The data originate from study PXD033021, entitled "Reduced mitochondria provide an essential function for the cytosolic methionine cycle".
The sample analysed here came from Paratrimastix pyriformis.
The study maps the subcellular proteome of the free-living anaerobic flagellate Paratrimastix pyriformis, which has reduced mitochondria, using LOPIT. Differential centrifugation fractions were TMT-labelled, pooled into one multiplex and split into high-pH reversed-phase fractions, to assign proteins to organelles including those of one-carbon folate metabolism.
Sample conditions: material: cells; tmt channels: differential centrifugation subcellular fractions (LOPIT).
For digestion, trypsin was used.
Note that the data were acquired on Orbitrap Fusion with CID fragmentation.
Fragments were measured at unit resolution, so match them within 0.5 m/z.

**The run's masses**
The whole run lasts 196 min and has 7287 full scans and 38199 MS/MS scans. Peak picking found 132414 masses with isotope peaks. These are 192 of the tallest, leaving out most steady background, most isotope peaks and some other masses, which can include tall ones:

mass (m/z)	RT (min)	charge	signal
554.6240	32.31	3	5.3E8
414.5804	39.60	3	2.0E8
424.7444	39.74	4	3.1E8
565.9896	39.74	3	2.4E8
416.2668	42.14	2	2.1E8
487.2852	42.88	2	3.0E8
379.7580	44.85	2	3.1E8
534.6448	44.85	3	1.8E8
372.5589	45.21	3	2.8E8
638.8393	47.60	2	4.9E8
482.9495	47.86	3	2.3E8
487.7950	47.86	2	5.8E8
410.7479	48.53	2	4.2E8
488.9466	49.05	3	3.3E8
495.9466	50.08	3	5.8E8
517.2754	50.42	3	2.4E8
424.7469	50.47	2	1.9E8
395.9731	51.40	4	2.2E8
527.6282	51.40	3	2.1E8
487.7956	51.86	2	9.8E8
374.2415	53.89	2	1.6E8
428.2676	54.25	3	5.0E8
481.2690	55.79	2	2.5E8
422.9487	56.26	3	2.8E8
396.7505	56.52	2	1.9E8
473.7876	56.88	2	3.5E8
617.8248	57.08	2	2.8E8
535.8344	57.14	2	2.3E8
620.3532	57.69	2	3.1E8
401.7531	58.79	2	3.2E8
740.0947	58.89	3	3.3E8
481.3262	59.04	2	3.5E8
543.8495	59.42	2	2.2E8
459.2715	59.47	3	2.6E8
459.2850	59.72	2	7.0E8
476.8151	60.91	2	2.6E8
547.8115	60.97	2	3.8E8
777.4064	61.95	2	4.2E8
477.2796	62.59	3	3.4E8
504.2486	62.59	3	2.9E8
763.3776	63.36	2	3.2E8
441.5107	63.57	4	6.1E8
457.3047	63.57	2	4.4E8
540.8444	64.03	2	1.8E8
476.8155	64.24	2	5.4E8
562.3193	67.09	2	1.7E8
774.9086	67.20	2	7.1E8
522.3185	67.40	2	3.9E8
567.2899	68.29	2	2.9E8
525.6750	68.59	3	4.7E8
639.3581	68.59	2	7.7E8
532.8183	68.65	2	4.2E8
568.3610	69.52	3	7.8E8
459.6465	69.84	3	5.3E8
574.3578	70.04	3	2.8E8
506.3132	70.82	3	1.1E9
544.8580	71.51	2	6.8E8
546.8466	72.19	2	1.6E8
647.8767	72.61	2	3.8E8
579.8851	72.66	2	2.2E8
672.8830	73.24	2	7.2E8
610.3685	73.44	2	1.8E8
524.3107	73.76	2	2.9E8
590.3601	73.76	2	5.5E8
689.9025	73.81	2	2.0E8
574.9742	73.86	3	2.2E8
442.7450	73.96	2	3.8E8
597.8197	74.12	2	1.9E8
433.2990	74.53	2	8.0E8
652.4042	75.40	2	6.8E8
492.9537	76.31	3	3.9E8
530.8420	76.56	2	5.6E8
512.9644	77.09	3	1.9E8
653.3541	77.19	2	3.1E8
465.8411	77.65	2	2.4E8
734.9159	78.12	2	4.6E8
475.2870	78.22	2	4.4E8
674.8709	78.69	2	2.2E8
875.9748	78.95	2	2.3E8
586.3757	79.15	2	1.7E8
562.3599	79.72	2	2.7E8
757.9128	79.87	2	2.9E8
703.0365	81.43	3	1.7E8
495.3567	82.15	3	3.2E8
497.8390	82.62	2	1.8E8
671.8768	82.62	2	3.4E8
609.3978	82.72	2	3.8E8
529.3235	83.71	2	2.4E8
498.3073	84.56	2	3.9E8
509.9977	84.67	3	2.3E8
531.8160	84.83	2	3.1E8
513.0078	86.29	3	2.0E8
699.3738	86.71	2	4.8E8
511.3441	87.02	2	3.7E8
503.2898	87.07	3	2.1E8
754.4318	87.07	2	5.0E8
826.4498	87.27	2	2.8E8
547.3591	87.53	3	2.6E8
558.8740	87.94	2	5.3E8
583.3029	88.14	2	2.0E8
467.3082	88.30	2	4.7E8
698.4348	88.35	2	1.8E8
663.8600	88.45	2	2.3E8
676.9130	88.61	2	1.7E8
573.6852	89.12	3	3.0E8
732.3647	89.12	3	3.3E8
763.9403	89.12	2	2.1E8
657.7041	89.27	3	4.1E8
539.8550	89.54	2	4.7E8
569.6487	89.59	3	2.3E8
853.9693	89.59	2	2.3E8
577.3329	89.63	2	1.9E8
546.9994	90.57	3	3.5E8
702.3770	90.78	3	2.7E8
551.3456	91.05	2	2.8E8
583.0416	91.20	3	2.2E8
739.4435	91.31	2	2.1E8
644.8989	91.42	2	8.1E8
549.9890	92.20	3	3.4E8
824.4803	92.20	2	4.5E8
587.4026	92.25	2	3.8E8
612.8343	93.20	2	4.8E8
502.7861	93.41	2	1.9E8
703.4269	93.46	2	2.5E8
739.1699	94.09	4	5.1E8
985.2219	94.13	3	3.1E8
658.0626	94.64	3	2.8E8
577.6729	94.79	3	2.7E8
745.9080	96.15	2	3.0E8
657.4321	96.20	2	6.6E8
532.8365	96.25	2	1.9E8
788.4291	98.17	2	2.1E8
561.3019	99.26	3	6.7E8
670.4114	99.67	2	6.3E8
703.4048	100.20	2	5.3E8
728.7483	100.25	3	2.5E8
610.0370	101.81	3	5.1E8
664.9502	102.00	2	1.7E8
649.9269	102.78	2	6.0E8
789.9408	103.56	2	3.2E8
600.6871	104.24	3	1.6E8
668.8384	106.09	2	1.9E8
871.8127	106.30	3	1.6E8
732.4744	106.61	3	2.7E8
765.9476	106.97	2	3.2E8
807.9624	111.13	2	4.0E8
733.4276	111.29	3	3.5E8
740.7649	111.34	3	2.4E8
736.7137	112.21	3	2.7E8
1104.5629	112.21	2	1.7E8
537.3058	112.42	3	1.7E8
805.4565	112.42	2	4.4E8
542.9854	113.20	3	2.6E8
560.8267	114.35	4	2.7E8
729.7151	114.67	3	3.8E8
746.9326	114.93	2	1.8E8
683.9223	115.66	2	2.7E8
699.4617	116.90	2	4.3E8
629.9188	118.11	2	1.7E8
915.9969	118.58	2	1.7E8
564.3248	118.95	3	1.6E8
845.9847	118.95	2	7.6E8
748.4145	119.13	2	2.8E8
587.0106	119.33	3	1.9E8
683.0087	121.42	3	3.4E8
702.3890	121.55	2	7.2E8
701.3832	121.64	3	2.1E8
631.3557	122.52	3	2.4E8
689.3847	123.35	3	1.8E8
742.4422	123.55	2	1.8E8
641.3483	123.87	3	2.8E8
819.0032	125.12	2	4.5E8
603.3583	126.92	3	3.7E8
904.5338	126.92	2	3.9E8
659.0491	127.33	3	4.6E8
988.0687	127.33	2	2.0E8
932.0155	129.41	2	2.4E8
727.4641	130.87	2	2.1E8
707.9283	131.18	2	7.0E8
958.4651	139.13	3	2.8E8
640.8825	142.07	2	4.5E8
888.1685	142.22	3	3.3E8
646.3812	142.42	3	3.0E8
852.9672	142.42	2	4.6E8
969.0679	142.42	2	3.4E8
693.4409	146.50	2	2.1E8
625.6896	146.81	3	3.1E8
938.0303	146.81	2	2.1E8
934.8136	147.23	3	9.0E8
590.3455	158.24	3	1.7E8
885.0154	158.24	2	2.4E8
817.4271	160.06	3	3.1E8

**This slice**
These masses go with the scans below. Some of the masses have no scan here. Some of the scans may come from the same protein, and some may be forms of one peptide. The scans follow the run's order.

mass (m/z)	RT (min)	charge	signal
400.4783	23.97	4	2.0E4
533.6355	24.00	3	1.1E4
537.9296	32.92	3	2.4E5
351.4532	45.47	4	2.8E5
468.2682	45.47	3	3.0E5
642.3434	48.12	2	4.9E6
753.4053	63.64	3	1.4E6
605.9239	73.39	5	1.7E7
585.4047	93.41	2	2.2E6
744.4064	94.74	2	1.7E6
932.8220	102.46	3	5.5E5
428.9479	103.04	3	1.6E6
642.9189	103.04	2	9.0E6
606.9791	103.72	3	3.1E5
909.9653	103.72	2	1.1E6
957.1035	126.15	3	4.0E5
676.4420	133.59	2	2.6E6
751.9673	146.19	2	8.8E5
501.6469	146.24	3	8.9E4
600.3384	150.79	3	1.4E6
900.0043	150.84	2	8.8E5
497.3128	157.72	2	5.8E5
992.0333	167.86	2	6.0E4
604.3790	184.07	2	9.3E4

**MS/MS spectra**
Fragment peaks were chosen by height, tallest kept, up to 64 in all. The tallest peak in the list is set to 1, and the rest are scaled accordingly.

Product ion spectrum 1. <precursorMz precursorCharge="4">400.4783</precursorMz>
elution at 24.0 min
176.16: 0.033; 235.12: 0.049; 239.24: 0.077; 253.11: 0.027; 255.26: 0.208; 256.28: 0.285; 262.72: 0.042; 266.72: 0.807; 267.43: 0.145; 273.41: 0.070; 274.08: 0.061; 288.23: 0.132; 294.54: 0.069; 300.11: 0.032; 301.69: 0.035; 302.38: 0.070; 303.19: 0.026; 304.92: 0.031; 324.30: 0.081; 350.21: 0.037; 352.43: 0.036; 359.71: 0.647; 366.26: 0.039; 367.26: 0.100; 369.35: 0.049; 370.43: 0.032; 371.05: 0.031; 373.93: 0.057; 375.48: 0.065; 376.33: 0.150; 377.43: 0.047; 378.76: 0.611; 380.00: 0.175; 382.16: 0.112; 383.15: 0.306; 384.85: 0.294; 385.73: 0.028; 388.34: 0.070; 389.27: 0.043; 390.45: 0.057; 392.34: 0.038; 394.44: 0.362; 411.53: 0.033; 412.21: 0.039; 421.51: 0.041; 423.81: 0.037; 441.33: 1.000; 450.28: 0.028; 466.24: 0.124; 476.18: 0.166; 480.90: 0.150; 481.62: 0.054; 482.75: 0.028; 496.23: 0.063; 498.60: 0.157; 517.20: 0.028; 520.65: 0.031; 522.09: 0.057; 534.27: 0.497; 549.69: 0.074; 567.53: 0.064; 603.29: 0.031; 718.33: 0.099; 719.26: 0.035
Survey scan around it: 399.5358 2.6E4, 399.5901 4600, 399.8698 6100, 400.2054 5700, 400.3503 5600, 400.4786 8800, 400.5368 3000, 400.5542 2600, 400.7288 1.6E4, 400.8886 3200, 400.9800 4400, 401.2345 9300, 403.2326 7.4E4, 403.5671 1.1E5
Proposed sequence: (+229.16)-HVHDPHDK(+229.16)R - fairly confident, 95%
Source protein: DNA-directed RNA polymerase subunit (PAPYR_1390, A0ABQ8USU9)
Identified fragments: y3^2 324.30 | y5^2 441.33 | y6^2 498.60 | y7^3 378.76 | b1 367.26 | b2 466.24 | b3 603.29 | b4 718.33 | b4^2 359.71 | b7^2 534.27 | b4 isotope 719.26

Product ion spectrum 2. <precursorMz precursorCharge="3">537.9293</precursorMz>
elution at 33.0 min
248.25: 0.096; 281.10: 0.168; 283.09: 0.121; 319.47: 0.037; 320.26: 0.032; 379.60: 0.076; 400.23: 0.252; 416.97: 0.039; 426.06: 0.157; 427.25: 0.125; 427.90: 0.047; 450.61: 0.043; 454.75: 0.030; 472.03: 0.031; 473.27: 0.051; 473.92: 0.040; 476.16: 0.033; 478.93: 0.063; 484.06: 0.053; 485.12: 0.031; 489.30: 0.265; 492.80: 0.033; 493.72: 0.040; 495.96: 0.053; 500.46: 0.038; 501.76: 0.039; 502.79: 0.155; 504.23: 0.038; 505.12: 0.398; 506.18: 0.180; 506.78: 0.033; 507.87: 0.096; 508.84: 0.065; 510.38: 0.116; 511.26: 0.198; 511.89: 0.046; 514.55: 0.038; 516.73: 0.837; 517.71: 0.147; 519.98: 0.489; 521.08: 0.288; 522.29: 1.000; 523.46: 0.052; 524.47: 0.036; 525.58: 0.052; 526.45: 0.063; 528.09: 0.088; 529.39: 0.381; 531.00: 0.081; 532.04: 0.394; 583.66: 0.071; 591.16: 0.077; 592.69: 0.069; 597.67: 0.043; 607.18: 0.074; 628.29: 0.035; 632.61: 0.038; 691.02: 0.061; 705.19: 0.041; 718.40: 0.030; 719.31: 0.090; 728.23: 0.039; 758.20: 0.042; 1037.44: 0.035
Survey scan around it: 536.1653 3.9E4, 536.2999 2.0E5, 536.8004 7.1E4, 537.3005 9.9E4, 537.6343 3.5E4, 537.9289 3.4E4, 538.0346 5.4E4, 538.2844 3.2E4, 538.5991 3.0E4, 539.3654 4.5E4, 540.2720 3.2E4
Proposed sequence: (+229.16)-M(+15.99)VDNGPDTHPGAR - fairly confident, 85%
Source protein: DNA-directed RNA polymerase subunit (PAPYR_1390, A0ABQ8USU9)
Identified fragments: y4 400.23 | y8^2 426.06 | y10^2 511.26 | b2 476.16 | b3 591.16 | b12^2 719.31 | b8-18^2 529.39 | parent-18^3 532.04

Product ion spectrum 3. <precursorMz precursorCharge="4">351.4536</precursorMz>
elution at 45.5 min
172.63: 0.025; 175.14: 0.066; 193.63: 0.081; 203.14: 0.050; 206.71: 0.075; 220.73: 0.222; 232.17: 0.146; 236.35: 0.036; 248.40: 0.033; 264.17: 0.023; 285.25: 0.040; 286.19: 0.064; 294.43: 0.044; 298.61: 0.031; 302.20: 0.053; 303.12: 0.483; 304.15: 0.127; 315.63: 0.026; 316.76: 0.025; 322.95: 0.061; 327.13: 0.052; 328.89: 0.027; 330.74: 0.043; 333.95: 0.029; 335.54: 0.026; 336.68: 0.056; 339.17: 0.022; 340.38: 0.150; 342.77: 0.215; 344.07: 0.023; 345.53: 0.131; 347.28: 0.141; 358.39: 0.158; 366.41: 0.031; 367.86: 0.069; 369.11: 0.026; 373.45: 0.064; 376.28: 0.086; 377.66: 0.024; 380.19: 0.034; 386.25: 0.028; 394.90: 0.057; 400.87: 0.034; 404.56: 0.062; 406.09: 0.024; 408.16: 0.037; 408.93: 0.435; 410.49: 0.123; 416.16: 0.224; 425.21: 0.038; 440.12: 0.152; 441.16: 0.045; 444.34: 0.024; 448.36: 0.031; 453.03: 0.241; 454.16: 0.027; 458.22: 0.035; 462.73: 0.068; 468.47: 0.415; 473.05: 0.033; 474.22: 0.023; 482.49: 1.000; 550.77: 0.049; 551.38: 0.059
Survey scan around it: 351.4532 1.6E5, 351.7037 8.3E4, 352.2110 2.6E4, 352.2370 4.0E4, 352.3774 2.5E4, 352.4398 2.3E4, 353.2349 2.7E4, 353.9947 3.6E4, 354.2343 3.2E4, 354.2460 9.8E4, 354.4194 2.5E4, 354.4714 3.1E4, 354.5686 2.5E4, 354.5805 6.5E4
Proposed sequence: (+229.16)-RIPYGFHQR - confident, 99%
Source protein: DNA-directed RNA polymerase subunit (PAPYR_1390, A0ABQ8USU9)
Identified fragments: y1 175.14 | y2 303.12 | y3 440.12 | y3^2 220.73 | y7^2 453.03 | b1 386.25 | b1^2 193.63 | b5^2 408.93 | b6^2 482.49 | b8^3 410.49 | parent-18^4 347.28 | y3 isotope 441.16

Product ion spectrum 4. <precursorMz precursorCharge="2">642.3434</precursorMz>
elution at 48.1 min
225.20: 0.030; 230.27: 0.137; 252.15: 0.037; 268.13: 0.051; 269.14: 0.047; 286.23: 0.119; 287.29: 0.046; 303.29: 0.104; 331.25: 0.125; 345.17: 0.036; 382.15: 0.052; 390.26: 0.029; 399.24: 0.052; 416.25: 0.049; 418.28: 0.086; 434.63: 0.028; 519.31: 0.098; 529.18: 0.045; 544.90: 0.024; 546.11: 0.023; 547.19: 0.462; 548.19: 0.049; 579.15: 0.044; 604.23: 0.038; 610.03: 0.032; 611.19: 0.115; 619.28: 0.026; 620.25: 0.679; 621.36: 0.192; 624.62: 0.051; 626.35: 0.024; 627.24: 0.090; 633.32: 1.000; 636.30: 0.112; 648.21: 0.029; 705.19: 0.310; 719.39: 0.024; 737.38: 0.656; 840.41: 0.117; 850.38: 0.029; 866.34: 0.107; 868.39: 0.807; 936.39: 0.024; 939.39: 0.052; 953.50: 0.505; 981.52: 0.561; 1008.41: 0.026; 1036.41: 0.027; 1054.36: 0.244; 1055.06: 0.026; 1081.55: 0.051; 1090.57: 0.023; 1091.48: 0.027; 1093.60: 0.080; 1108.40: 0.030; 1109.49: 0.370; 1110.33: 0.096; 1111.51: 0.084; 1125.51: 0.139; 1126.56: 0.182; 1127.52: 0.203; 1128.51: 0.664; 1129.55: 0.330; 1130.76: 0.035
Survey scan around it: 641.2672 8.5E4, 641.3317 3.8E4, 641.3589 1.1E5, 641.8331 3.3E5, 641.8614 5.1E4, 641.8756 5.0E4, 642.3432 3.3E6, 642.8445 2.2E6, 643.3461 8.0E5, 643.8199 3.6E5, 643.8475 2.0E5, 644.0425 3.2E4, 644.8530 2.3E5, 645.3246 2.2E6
Proposed sequence: (+229.16)-TSETGYIQR - confident, 99%
Source protein: DNA-directed RNA polymerase subunit (PAPYR_1390, A0ABQ8USU9)
Identified fragments: y3 416.25 | y4 579.15 | y5 636.30 | y6 737.38 | y7 866.34 | y8 953.50 | b1 331.25 | b2 418.28 | b3 547.19 | b4 648.21 | b5 705.19 | b6 868.39 | b7 981.52 | b8 1109.49 | y2-17 286.23 | y3-17 399.24 | y5-17 619.28 | y6-18 719.39 | y8-17 936.39 | b3-18 529.18 | b6-18 850.38 | b8-18 1091.48 | a2 390.26 | a3 519.31 | a6 840.41 | a8 1081.55 | y2 or a1 303.29 | parent-18^2 633.32 | b3 isotope 548.19 | b8 isotope 1110.33

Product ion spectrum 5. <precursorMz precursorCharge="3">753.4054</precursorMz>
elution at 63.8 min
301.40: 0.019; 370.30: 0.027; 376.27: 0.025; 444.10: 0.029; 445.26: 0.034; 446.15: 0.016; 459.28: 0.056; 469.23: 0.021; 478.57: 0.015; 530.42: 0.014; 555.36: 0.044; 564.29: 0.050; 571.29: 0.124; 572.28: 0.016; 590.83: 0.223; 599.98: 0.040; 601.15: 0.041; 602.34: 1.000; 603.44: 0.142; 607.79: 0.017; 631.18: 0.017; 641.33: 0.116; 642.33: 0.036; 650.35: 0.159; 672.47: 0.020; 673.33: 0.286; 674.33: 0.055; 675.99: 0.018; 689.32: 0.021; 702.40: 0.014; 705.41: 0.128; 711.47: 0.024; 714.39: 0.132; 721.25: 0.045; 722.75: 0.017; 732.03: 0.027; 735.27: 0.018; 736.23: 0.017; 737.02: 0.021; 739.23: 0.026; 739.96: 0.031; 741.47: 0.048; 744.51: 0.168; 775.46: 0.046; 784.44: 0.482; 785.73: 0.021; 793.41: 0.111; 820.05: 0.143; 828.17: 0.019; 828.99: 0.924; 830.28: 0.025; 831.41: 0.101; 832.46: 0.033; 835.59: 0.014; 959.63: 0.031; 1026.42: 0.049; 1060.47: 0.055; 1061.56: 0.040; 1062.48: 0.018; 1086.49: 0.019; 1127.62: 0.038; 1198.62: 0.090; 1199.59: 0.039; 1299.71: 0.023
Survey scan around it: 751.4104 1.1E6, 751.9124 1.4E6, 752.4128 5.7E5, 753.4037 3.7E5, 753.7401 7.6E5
Proposed sequence: (+229.16)-AAGAAPASEATATQSAAPEK(+229.16) - confident, 99%
Source protein: Uncharacterized protein (PAPYR_2283, A0ABQ8UU39)
Identified fragments: y1 376.27 | y3 602.34 | y4 673.33 | y5 744.51 | y6 831.41 | y8 1060.47 | b5 571.29 | b7 739.23 | b10 1026.42 | b11 1127.62 | b11^2 564.29 | b12 1198.62 | b12^2 599.98 | b13 1299.71 | b14^2 714.39 | b16^2 793.41 | b17^2 828.99 | b11-18^2 555.36 | b12-18^2 590.83 | b13-18^2 641.33 | b14-18^2 705.41 | b16-18^2 784.44 | b17-18^2 820.05 | b6-18 or b13^2 650.35 | b5 isotope 572.28 | y3 isotope 603.44 | y4 isotope 674.33 | y6 isotope 832.46 | y8 isotope 1061.56 | b12 isotope 1199.59

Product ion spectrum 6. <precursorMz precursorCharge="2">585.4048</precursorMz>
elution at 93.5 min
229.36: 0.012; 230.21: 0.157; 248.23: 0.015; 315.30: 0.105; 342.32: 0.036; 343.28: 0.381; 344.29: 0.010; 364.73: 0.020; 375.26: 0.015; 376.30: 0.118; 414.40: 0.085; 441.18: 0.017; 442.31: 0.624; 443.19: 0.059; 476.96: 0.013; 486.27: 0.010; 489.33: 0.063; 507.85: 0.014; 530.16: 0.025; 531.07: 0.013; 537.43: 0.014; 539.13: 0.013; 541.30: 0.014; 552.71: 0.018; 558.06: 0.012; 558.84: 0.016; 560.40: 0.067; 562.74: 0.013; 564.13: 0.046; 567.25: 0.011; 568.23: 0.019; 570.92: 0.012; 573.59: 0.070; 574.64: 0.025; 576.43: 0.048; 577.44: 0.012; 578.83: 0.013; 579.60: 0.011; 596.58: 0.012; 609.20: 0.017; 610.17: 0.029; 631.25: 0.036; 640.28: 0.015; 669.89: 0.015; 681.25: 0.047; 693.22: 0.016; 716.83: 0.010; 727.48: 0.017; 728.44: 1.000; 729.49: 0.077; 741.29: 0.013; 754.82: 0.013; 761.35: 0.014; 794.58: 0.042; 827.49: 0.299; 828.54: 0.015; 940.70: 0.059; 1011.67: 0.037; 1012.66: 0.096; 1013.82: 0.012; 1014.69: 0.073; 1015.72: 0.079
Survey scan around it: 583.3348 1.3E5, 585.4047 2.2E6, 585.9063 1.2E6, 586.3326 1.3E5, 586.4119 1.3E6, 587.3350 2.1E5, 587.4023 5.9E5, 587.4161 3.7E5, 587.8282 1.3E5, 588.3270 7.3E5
Proposed sequence: (+229.16)-LVVVPGK(+229.16) - fairly confident, 85%
Source protein: DNA-directed RNA polymerase subunit (PAPYR_1390, A0ABQ8USU9)
Identified fragments: y1 376.30 | y5 728.44 | y5^2 364.73 | y6 827.49 | b1 343.28 | b2 442.31 | b6 794.58 | a1 315.30 | a2 or y6^2 414.40 | parent-18^2 576.43 | b2 isotope 443.19 | y5 isotope 729.49 | y6 isotope 828.54

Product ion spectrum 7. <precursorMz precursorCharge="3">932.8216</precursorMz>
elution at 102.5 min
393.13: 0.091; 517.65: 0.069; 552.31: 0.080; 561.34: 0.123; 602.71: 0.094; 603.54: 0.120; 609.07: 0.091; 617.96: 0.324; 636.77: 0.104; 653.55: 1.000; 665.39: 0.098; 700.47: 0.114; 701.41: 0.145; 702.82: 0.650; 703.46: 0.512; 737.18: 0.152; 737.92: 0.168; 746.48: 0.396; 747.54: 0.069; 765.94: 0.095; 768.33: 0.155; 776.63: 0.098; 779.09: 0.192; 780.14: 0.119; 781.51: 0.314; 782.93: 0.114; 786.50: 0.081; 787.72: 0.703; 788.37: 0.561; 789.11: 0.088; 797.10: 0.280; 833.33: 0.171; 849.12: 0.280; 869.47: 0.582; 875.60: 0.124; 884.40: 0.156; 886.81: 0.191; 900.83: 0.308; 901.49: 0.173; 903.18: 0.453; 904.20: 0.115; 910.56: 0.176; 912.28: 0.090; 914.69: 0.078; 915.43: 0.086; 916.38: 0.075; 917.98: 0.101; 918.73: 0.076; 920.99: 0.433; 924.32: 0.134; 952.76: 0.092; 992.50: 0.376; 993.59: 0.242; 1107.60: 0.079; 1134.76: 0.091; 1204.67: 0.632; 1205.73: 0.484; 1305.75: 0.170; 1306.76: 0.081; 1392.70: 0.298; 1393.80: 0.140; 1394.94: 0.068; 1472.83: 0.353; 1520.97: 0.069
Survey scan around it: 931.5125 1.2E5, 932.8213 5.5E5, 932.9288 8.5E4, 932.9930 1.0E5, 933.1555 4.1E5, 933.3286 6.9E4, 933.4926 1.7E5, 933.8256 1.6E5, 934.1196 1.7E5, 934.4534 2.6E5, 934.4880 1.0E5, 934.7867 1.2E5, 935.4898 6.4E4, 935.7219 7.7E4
Proposed sequence: (+229.16)-K(+229.16)AC(+57.02)SESLAVSTPDPDLDTLYR - confident, 99%
Source protein: Apoptosis inhibitory 5 (PAPYR_4400, A0ABQ8UMG6)
Identified fragments: y4 552.31 | y8 992.50 | y9 1107.60 | y10 1204.67 | y10^2 602.71 | y12 1392.70 | b5^2 517.65 | b6^2 561.34 | b7^2 617.96 | b9^2 702.82 | b11^2 797.10 | b13^2 903.18 | y11^2 or b8^2 653.55 | y13^2 or b10^2 746.48 | b8 or y11 1305.75 | y8 isotope 993.59 | y10 isotope 1205.73 | y12 isotope 1393.80

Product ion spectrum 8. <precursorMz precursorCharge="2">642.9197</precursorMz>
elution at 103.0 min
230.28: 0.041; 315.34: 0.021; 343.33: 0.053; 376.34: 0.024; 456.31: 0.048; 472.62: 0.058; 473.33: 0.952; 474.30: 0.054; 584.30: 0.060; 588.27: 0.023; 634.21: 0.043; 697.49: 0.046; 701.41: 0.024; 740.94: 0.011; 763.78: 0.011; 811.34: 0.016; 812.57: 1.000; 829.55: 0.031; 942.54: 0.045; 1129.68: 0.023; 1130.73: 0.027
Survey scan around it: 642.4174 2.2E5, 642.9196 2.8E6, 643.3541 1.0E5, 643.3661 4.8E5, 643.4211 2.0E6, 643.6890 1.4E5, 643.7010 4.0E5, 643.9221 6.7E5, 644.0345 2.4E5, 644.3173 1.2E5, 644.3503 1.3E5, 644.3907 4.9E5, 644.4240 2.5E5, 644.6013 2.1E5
Proposed sequence: (+229.16)-LLQLDPK(+229.16) - confident, 99%
Source protein: Apoptosis inhibitory 5 (PAPYR_4400, A0ABQ8UMG6)
Identified fragments: y1 376.34 | y2 473.33 | y3 588.27 | y4 701.41 | y5 829.55 | y6 942.54 | b1 343.33 | b3 584.30 | b4 697.49 | b5 812.57 | a1 315.34 | y2 isotope 474.30

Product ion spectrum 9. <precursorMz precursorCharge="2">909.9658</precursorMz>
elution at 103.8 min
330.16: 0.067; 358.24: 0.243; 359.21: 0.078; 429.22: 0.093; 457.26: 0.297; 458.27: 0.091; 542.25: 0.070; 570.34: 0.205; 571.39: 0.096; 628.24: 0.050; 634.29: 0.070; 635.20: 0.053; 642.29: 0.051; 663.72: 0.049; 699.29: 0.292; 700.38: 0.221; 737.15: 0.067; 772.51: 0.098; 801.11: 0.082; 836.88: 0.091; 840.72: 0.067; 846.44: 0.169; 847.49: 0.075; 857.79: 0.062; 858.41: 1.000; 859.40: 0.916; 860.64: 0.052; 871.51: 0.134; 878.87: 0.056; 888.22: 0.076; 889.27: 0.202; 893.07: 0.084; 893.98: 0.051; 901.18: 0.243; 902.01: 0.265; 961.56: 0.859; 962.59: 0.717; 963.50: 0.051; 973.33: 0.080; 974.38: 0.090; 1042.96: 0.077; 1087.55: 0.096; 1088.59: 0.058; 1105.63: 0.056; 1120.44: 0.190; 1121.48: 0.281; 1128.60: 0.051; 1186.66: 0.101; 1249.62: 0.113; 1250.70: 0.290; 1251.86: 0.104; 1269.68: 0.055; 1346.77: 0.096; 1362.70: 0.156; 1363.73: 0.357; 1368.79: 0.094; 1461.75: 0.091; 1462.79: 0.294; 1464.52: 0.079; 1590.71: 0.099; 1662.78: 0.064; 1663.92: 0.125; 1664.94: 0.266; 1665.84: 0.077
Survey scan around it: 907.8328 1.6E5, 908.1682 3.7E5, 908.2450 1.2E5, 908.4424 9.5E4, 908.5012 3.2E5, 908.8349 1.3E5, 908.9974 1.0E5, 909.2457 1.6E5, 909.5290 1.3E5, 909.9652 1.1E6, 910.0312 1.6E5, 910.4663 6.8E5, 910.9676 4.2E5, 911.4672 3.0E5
Proposed sequence: (+229.16)-QVIEFDGSYVNYR - confident, 99%
Source protein: DNA-directed RNA polymerase subunit (PAPYR_1390, A0ABQ8USU9)
Identified fragments: y7 858.41 | y8 973.33 | y9 1120.44 | y10 1249.62 | y11 1362.70 | y12 1461.75 | b1 358.24 | b2 457.26 | b3 570.34 | b4 699.29 | b5 846.44 | b6 961.56 | b8 1105.63 | b8-18 1087.55 | b9-18 1250.70 | a1 330.16 | a2 429.22 | a3 542.25 | parent-18^2 901.18 | b1 isotope 359.21 | b2 isotope 458.27 | b3 isotope 571.39 | b5 isotope 847.49 | b9-18 isotope 1251.86

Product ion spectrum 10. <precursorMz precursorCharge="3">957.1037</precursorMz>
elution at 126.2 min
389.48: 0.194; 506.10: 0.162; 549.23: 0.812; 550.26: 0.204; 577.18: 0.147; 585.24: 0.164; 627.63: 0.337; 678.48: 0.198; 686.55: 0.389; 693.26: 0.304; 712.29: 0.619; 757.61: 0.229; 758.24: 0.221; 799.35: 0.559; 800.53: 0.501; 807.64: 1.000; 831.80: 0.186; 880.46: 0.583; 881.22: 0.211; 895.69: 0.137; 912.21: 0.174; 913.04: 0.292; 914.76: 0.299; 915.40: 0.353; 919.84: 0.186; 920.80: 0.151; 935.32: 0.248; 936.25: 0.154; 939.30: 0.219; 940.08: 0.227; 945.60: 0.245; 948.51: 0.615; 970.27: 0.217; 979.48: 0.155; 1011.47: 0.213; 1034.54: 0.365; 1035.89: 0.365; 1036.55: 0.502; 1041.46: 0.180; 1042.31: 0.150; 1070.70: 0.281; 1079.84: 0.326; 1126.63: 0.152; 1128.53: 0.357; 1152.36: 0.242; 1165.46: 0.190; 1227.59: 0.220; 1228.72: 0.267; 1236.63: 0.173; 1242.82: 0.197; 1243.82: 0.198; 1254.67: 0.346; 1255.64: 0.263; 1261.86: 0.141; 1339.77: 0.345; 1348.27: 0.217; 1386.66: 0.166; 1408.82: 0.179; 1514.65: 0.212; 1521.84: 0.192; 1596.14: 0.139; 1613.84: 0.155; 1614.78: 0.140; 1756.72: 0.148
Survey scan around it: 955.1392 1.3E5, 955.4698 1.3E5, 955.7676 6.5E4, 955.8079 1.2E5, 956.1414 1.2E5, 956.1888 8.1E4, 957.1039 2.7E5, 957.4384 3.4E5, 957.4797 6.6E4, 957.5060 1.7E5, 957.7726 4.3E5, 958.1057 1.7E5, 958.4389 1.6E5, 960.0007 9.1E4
Proposed sequence: (+229.16)-SPYSDTMDGAMEVQSEISYC(+57.02)TLR - confident, 99%
Source protein: DNA-directed RNA polymerase subunit (PAPYR_1390, A0ABQ8USU9)
Identified fragments: y4 549.23 | y5 712.29 | y6 799.35 | y8 1041.46 | y9 1128.53 | y11^2 678.48 | y21^2 1228.72 | b3 577.18 | b6 880.46 | b7 1011.47 | b8 1126.63 | b10 1254.67 | b11^2 693.26 | b12 1514.65 | b12^2 758.24 | b13^2 807.64 | b15^2 914.76 | b16^2 979.48 | b17^2 1035.89 | b18^2 1079.84 | b22^2 1348.27 | b9-18 1165.46 | b18-18^2 1070.70 | y4 isotope 550.26 | y8 isotope 1042.31 | b10 isotope 1255.64

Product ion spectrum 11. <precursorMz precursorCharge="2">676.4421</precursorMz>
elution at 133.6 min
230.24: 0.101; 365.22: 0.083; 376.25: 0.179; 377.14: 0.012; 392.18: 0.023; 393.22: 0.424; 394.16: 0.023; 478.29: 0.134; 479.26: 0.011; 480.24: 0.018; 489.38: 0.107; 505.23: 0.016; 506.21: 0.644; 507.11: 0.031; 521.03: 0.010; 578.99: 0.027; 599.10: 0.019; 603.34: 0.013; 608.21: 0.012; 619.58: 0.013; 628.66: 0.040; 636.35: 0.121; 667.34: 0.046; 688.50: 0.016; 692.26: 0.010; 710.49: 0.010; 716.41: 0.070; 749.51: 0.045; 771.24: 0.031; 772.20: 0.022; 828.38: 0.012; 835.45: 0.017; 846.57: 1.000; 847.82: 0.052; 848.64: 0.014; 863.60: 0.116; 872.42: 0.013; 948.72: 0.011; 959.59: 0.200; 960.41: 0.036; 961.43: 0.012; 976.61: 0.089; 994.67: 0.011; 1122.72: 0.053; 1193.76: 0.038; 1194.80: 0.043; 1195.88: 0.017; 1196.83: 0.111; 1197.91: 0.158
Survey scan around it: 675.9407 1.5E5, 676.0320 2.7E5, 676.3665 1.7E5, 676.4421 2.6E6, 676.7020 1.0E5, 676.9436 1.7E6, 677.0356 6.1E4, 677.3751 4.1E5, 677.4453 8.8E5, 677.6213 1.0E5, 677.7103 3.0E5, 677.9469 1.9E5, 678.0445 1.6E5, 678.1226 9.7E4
Proposed sequence: (+229.16)-YLPLFIK(+229.16) - confident, 99%
Source protein: Apoptosis inhibitory 5 (PAPYR_4400, A0ABQ8UMG6)
Identified fragments: y1 376.25 | y2 489.38 | y3 636.35 | y4 749.51 | y5 846.57 | y6 959.59 | b1 393.22 | b2 506.21 | b4 716.41 | b5 863.60 | b6 976.61 | a1 365.22 | a2 478.29 | parent-18^2 667.34 | y1 isotope 377.14 | b1 isotope 394.16 | b2 isotope 507.11 | y6 isotope 960.41

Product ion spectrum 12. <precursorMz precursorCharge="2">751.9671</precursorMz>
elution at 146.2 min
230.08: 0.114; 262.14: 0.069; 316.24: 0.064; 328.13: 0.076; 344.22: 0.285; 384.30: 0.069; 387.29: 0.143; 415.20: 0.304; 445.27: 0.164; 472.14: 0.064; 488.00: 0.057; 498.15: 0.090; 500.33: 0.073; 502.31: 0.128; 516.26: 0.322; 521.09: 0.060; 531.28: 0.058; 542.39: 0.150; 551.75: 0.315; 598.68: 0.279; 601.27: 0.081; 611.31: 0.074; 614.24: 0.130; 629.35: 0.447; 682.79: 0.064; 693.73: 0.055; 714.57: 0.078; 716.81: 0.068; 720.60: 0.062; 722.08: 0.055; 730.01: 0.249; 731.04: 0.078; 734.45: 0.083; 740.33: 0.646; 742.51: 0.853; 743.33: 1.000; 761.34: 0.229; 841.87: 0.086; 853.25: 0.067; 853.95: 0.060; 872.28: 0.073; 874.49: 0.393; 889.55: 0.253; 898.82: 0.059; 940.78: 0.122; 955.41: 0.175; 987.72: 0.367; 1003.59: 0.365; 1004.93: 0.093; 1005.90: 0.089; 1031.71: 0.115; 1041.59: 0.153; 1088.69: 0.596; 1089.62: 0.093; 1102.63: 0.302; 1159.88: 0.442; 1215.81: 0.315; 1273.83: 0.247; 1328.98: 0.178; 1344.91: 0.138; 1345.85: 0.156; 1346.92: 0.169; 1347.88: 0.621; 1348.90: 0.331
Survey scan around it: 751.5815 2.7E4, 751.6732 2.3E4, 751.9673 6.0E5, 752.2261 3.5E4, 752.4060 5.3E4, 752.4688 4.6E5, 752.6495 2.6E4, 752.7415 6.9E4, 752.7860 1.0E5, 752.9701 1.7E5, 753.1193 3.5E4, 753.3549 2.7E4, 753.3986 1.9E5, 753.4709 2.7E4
Proposed sequence: (+229.16)-NATLLFNVLLR - confident, 99%
Source protein: DNA-directed RNA polymerase subunit (PAPYR_1390, A0ABQ8USU9)
Identified fragments: y4 500.33 | y6 761.34 | y7 874.49 | y8 987.72 | y9 1088.69 | y10 1159.88 | b1 344.22 | b2 415.20 | b3 516.26 | b4 629.35 | b5 742.51 | b6 889.55 | b7 1003.59 | b8 1102.63 | b9 1215.81 | y3-17 384.30 | b3-18 498.15 | b4-18 611.31 | a1 316.24 | a2 387.29 | a5 714.57 | parent-18^2 743.33 | y9 isotope 1089.62

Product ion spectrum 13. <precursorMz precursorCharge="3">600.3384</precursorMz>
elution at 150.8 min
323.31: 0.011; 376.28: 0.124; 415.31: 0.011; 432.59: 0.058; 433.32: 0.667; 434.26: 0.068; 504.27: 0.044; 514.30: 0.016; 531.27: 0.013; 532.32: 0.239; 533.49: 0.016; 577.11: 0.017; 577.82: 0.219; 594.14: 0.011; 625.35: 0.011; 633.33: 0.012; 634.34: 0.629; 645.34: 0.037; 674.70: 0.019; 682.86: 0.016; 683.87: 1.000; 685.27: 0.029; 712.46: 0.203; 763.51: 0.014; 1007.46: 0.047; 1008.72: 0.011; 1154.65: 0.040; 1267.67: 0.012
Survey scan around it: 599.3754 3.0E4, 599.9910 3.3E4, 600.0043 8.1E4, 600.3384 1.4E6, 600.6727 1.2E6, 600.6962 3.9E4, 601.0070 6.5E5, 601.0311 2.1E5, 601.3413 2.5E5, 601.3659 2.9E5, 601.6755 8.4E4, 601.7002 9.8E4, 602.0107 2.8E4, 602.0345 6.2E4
Proposed sequence: (+229.16)-FDSALDEFLVGK(+229.16) - confident, 99%
Source protein: Uncharacterized protein (PAPYR_2283, A0ABQ8UU39)
Identified fragments: y1 376.28 | y2 433.32 | y3 532.32 | b7 1007.46 | b7^2 504.27 | b8 1154.65 | b8^2 577.82 | b9 1267.67 | b9^2 634.34 | b10^2 683.87 | y2 isotope 434.26 | y3 isotope 533.49

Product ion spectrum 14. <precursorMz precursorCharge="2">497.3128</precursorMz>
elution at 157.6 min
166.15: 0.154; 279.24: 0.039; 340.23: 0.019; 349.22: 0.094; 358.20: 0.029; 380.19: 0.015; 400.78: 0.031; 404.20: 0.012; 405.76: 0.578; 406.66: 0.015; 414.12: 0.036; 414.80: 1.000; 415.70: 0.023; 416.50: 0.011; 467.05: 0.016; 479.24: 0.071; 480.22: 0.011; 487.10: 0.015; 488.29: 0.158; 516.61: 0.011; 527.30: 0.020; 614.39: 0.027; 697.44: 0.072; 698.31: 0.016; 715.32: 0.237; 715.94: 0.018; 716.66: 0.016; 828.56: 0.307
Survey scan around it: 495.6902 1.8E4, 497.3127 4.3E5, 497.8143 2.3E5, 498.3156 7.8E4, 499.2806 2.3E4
Proposed sequence: (+229.16)-AILSTLF - fairly confident, 85%; else (+229.16)-AIISTIF - doubtful, 15%
I/L variants: identical fragment masses.
Source protein: Apoptosis inhibitory 5 (PAPYR_4400, A0ABQ8UMG6)
Identified fragments for the leading candidate: y1 166.15 | y2 279.24 | y3 380.19 | b2 414.12 | b4 614.39 | b5 715.32 | b6 828.56 | b5-18 697.44 | parent-18^2 488.29 | b5-18 isotope 698.31

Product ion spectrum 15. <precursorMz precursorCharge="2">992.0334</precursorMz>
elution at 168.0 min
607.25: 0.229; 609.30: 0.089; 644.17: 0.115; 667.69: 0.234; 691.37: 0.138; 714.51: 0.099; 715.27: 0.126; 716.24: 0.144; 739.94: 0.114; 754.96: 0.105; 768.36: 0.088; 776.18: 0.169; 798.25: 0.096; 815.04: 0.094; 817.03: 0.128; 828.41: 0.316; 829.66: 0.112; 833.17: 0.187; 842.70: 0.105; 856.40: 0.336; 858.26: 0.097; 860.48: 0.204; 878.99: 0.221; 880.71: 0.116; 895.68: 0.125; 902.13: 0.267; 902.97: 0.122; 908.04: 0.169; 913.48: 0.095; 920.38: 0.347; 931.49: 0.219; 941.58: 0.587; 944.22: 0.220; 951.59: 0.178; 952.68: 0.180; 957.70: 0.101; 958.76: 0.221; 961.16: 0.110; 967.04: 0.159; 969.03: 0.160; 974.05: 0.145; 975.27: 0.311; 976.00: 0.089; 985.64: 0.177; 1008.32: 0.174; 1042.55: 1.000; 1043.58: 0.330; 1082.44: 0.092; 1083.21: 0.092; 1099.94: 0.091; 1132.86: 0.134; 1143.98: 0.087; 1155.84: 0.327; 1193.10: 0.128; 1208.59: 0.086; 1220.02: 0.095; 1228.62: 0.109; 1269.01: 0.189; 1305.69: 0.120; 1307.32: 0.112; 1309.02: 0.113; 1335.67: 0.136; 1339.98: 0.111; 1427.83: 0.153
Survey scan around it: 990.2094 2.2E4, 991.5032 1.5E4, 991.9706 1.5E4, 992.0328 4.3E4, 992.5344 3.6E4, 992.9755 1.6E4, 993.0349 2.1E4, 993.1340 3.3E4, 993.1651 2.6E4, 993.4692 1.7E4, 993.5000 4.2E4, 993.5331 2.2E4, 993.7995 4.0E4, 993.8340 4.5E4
Proposed sequence: none found

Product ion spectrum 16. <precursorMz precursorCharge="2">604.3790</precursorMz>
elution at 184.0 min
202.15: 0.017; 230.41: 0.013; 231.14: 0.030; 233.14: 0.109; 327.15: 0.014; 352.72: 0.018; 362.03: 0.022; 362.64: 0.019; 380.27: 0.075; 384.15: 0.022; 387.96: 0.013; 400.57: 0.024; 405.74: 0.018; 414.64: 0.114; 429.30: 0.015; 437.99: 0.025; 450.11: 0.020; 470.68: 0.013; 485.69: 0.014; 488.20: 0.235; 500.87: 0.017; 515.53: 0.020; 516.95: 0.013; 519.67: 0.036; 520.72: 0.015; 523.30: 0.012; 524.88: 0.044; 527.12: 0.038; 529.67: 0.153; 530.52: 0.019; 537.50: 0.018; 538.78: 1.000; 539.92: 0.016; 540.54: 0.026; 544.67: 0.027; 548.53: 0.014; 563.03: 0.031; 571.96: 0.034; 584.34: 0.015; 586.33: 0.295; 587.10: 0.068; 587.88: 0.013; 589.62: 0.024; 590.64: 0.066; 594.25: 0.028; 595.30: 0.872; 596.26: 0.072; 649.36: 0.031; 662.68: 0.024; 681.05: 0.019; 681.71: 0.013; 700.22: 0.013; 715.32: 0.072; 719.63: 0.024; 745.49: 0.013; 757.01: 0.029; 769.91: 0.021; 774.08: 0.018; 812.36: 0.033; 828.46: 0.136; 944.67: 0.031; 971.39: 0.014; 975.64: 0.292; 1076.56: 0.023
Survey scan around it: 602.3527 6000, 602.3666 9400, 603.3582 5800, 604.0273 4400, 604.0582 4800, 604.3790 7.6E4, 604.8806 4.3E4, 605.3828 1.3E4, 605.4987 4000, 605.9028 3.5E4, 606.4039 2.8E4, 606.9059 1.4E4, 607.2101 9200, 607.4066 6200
Relative to scan 14, the neutral mass is about 214.13 Da heavier. The peaks in common include scan 14's b5 and b6. Shifted by that mass: that scan's y1 to 380.27 (y3 here), y3 to 594.25 (y5 here).
Proposed sequence: (+229.16)-AILSTLFTL - confident, 99%
Source protein: Apoptosis inhibitory 5 (PAPYR_4400, A0ABQ8UMG6)
Identified fragments: y2 233.14 | y3 380.27 | y5 594.25 | b5 715.32 | b6 828.46 | b7 975.64 | b8 1076.56 | y3-18 362.03 | a4 586.33 | parent-18^2 595.30

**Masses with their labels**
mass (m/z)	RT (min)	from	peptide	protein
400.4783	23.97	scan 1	(+229.16)-HVHDPHDK(+229.16)R	DNA-directed RNA polymerase subunit (A0ABQ8USU9)
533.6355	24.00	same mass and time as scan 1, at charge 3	(+229.16)-HVHDPHDK(+229.16)R	DNA-directed RNA polymerase subunit (A0ABQ8USU9)
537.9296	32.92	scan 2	(+229.16)-M(+15.99)VDNGPDTHPGAR	DNA-directed RNA polymerase subunit (A0ABQ8USU9)
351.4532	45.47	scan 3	(+229.16)-RIPYGFHQR	DNA-directed RNA polymerase subunit (A0ABQ8USU9)
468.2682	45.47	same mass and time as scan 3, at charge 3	(+229.16)-RIPYGFHQR	DNA-directed RNA polymerase subunit (A0ABQ8USU9)
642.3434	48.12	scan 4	(+229.16)-TSETGYIQR	DNA-directed RNA polymerase subunit (A0ABQ8USU9)
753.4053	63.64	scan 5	(+229.16)-AAGAAPASEATATQSAAPEK(+229.16)	Uncharacterized protein (A0ABQ8UU39)
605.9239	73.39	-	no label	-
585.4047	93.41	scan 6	(+229.16)-LVVVPGK(+229.16)	DNA-directed RNA polymerase subunit (A0ABQ8USU9)
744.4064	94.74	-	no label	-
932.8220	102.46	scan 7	(+229.16)-K(+229.16)AC(+57.02)SESLAVSTPDPDLDTLYR	Apoptosis inhibitory 5 (A0ABQ8UMG6)
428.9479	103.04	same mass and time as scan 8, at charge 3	(+229.16)-LLQLDPK(+229.16)	Apoptosis inhibitory 5 (A0ABQ8UMG6)
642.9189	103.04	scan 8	(+229.16)-LLQLDPK(+229.16)	Apoptosis inhibitory 5 (A0ABQ8UMG6)
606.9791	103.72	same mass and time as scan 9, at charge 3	(+229.16)-QVIEFDGSYVNYR	DNA-directed RNA polymerase subunit (A0ABQ8USU9)
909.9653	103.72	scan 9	(+229.16)-QVIEFDGSYVNYR	DNA-directed RNA polymerase subunit (A0ABQ8USU9)
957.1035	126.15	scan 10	(+229.16)-SPYSDTMDGAMEVQSEISYC(+57.02)TLR	DNA-directed RNA polymerase subunit (A0ABQ8USU9)
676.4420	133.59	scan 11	(+229.16)-YLPLFIK(+229.16)	Apoptosis inhibitory 5 (A0ABQ8UMG6)
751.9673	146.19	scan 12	(+229.16)-NATLLFNVLLR	DNA-directed RNA polymerase subunit (A0ABQ8USU9)
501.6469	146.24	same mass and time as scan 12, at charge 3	(+229.16)-NATLLFNVLLR	DNA-directed RNA polymerase subunit (A0ABQ8USU9)
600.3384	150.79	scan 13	(+229.16)-FDSALDEFLVGK(+229.16)	Uncharacterized protein (A0ABQ8UU39)
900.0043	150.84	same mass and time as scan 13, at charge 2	(+229.16)-FDSALDEFLVGK(+229.16)	Uncharacterized protein (A0ABQ8UU39)
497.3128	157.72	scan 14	(+229.16)-AILSTLF	Apoptosis inhibitory 5 (A0ABQ8UMG6)
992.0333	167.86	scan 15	no label	-
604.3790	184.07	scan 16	(+229.16)-AILSTLFTL	Apoptosis inhibitory 5 (A0ABQ8UMG6)

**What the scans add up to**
- Scans 1, 2, 3, 4, 6, 9, 10 and 12: 8 peptides of DNA-directed RNA polymerase subunit (PAPYR_1390, A0ABQ8USU9). These scans cover residues 402-414, 429-437, 797-805, 854-862, 1033-1039, 1049-1059, 1158-1180 and 1385-1397 of its 1816 residues.
- Scans 5 and 13: 2 peptides of Uncharacterized protein (PAPYR_2283, A0ABQ8UU39). These scans cover residues 103-122 and 391-402 of its 580 residues.
- Scans 7, 8, 11, 14 and 16: 5 peptides of Apoptosis inhibitory 5 (PAPYR_4400, A0ABQ8UMG6). These scans cover residues 9-29, 67-73 and 145-160 of its 711 residues.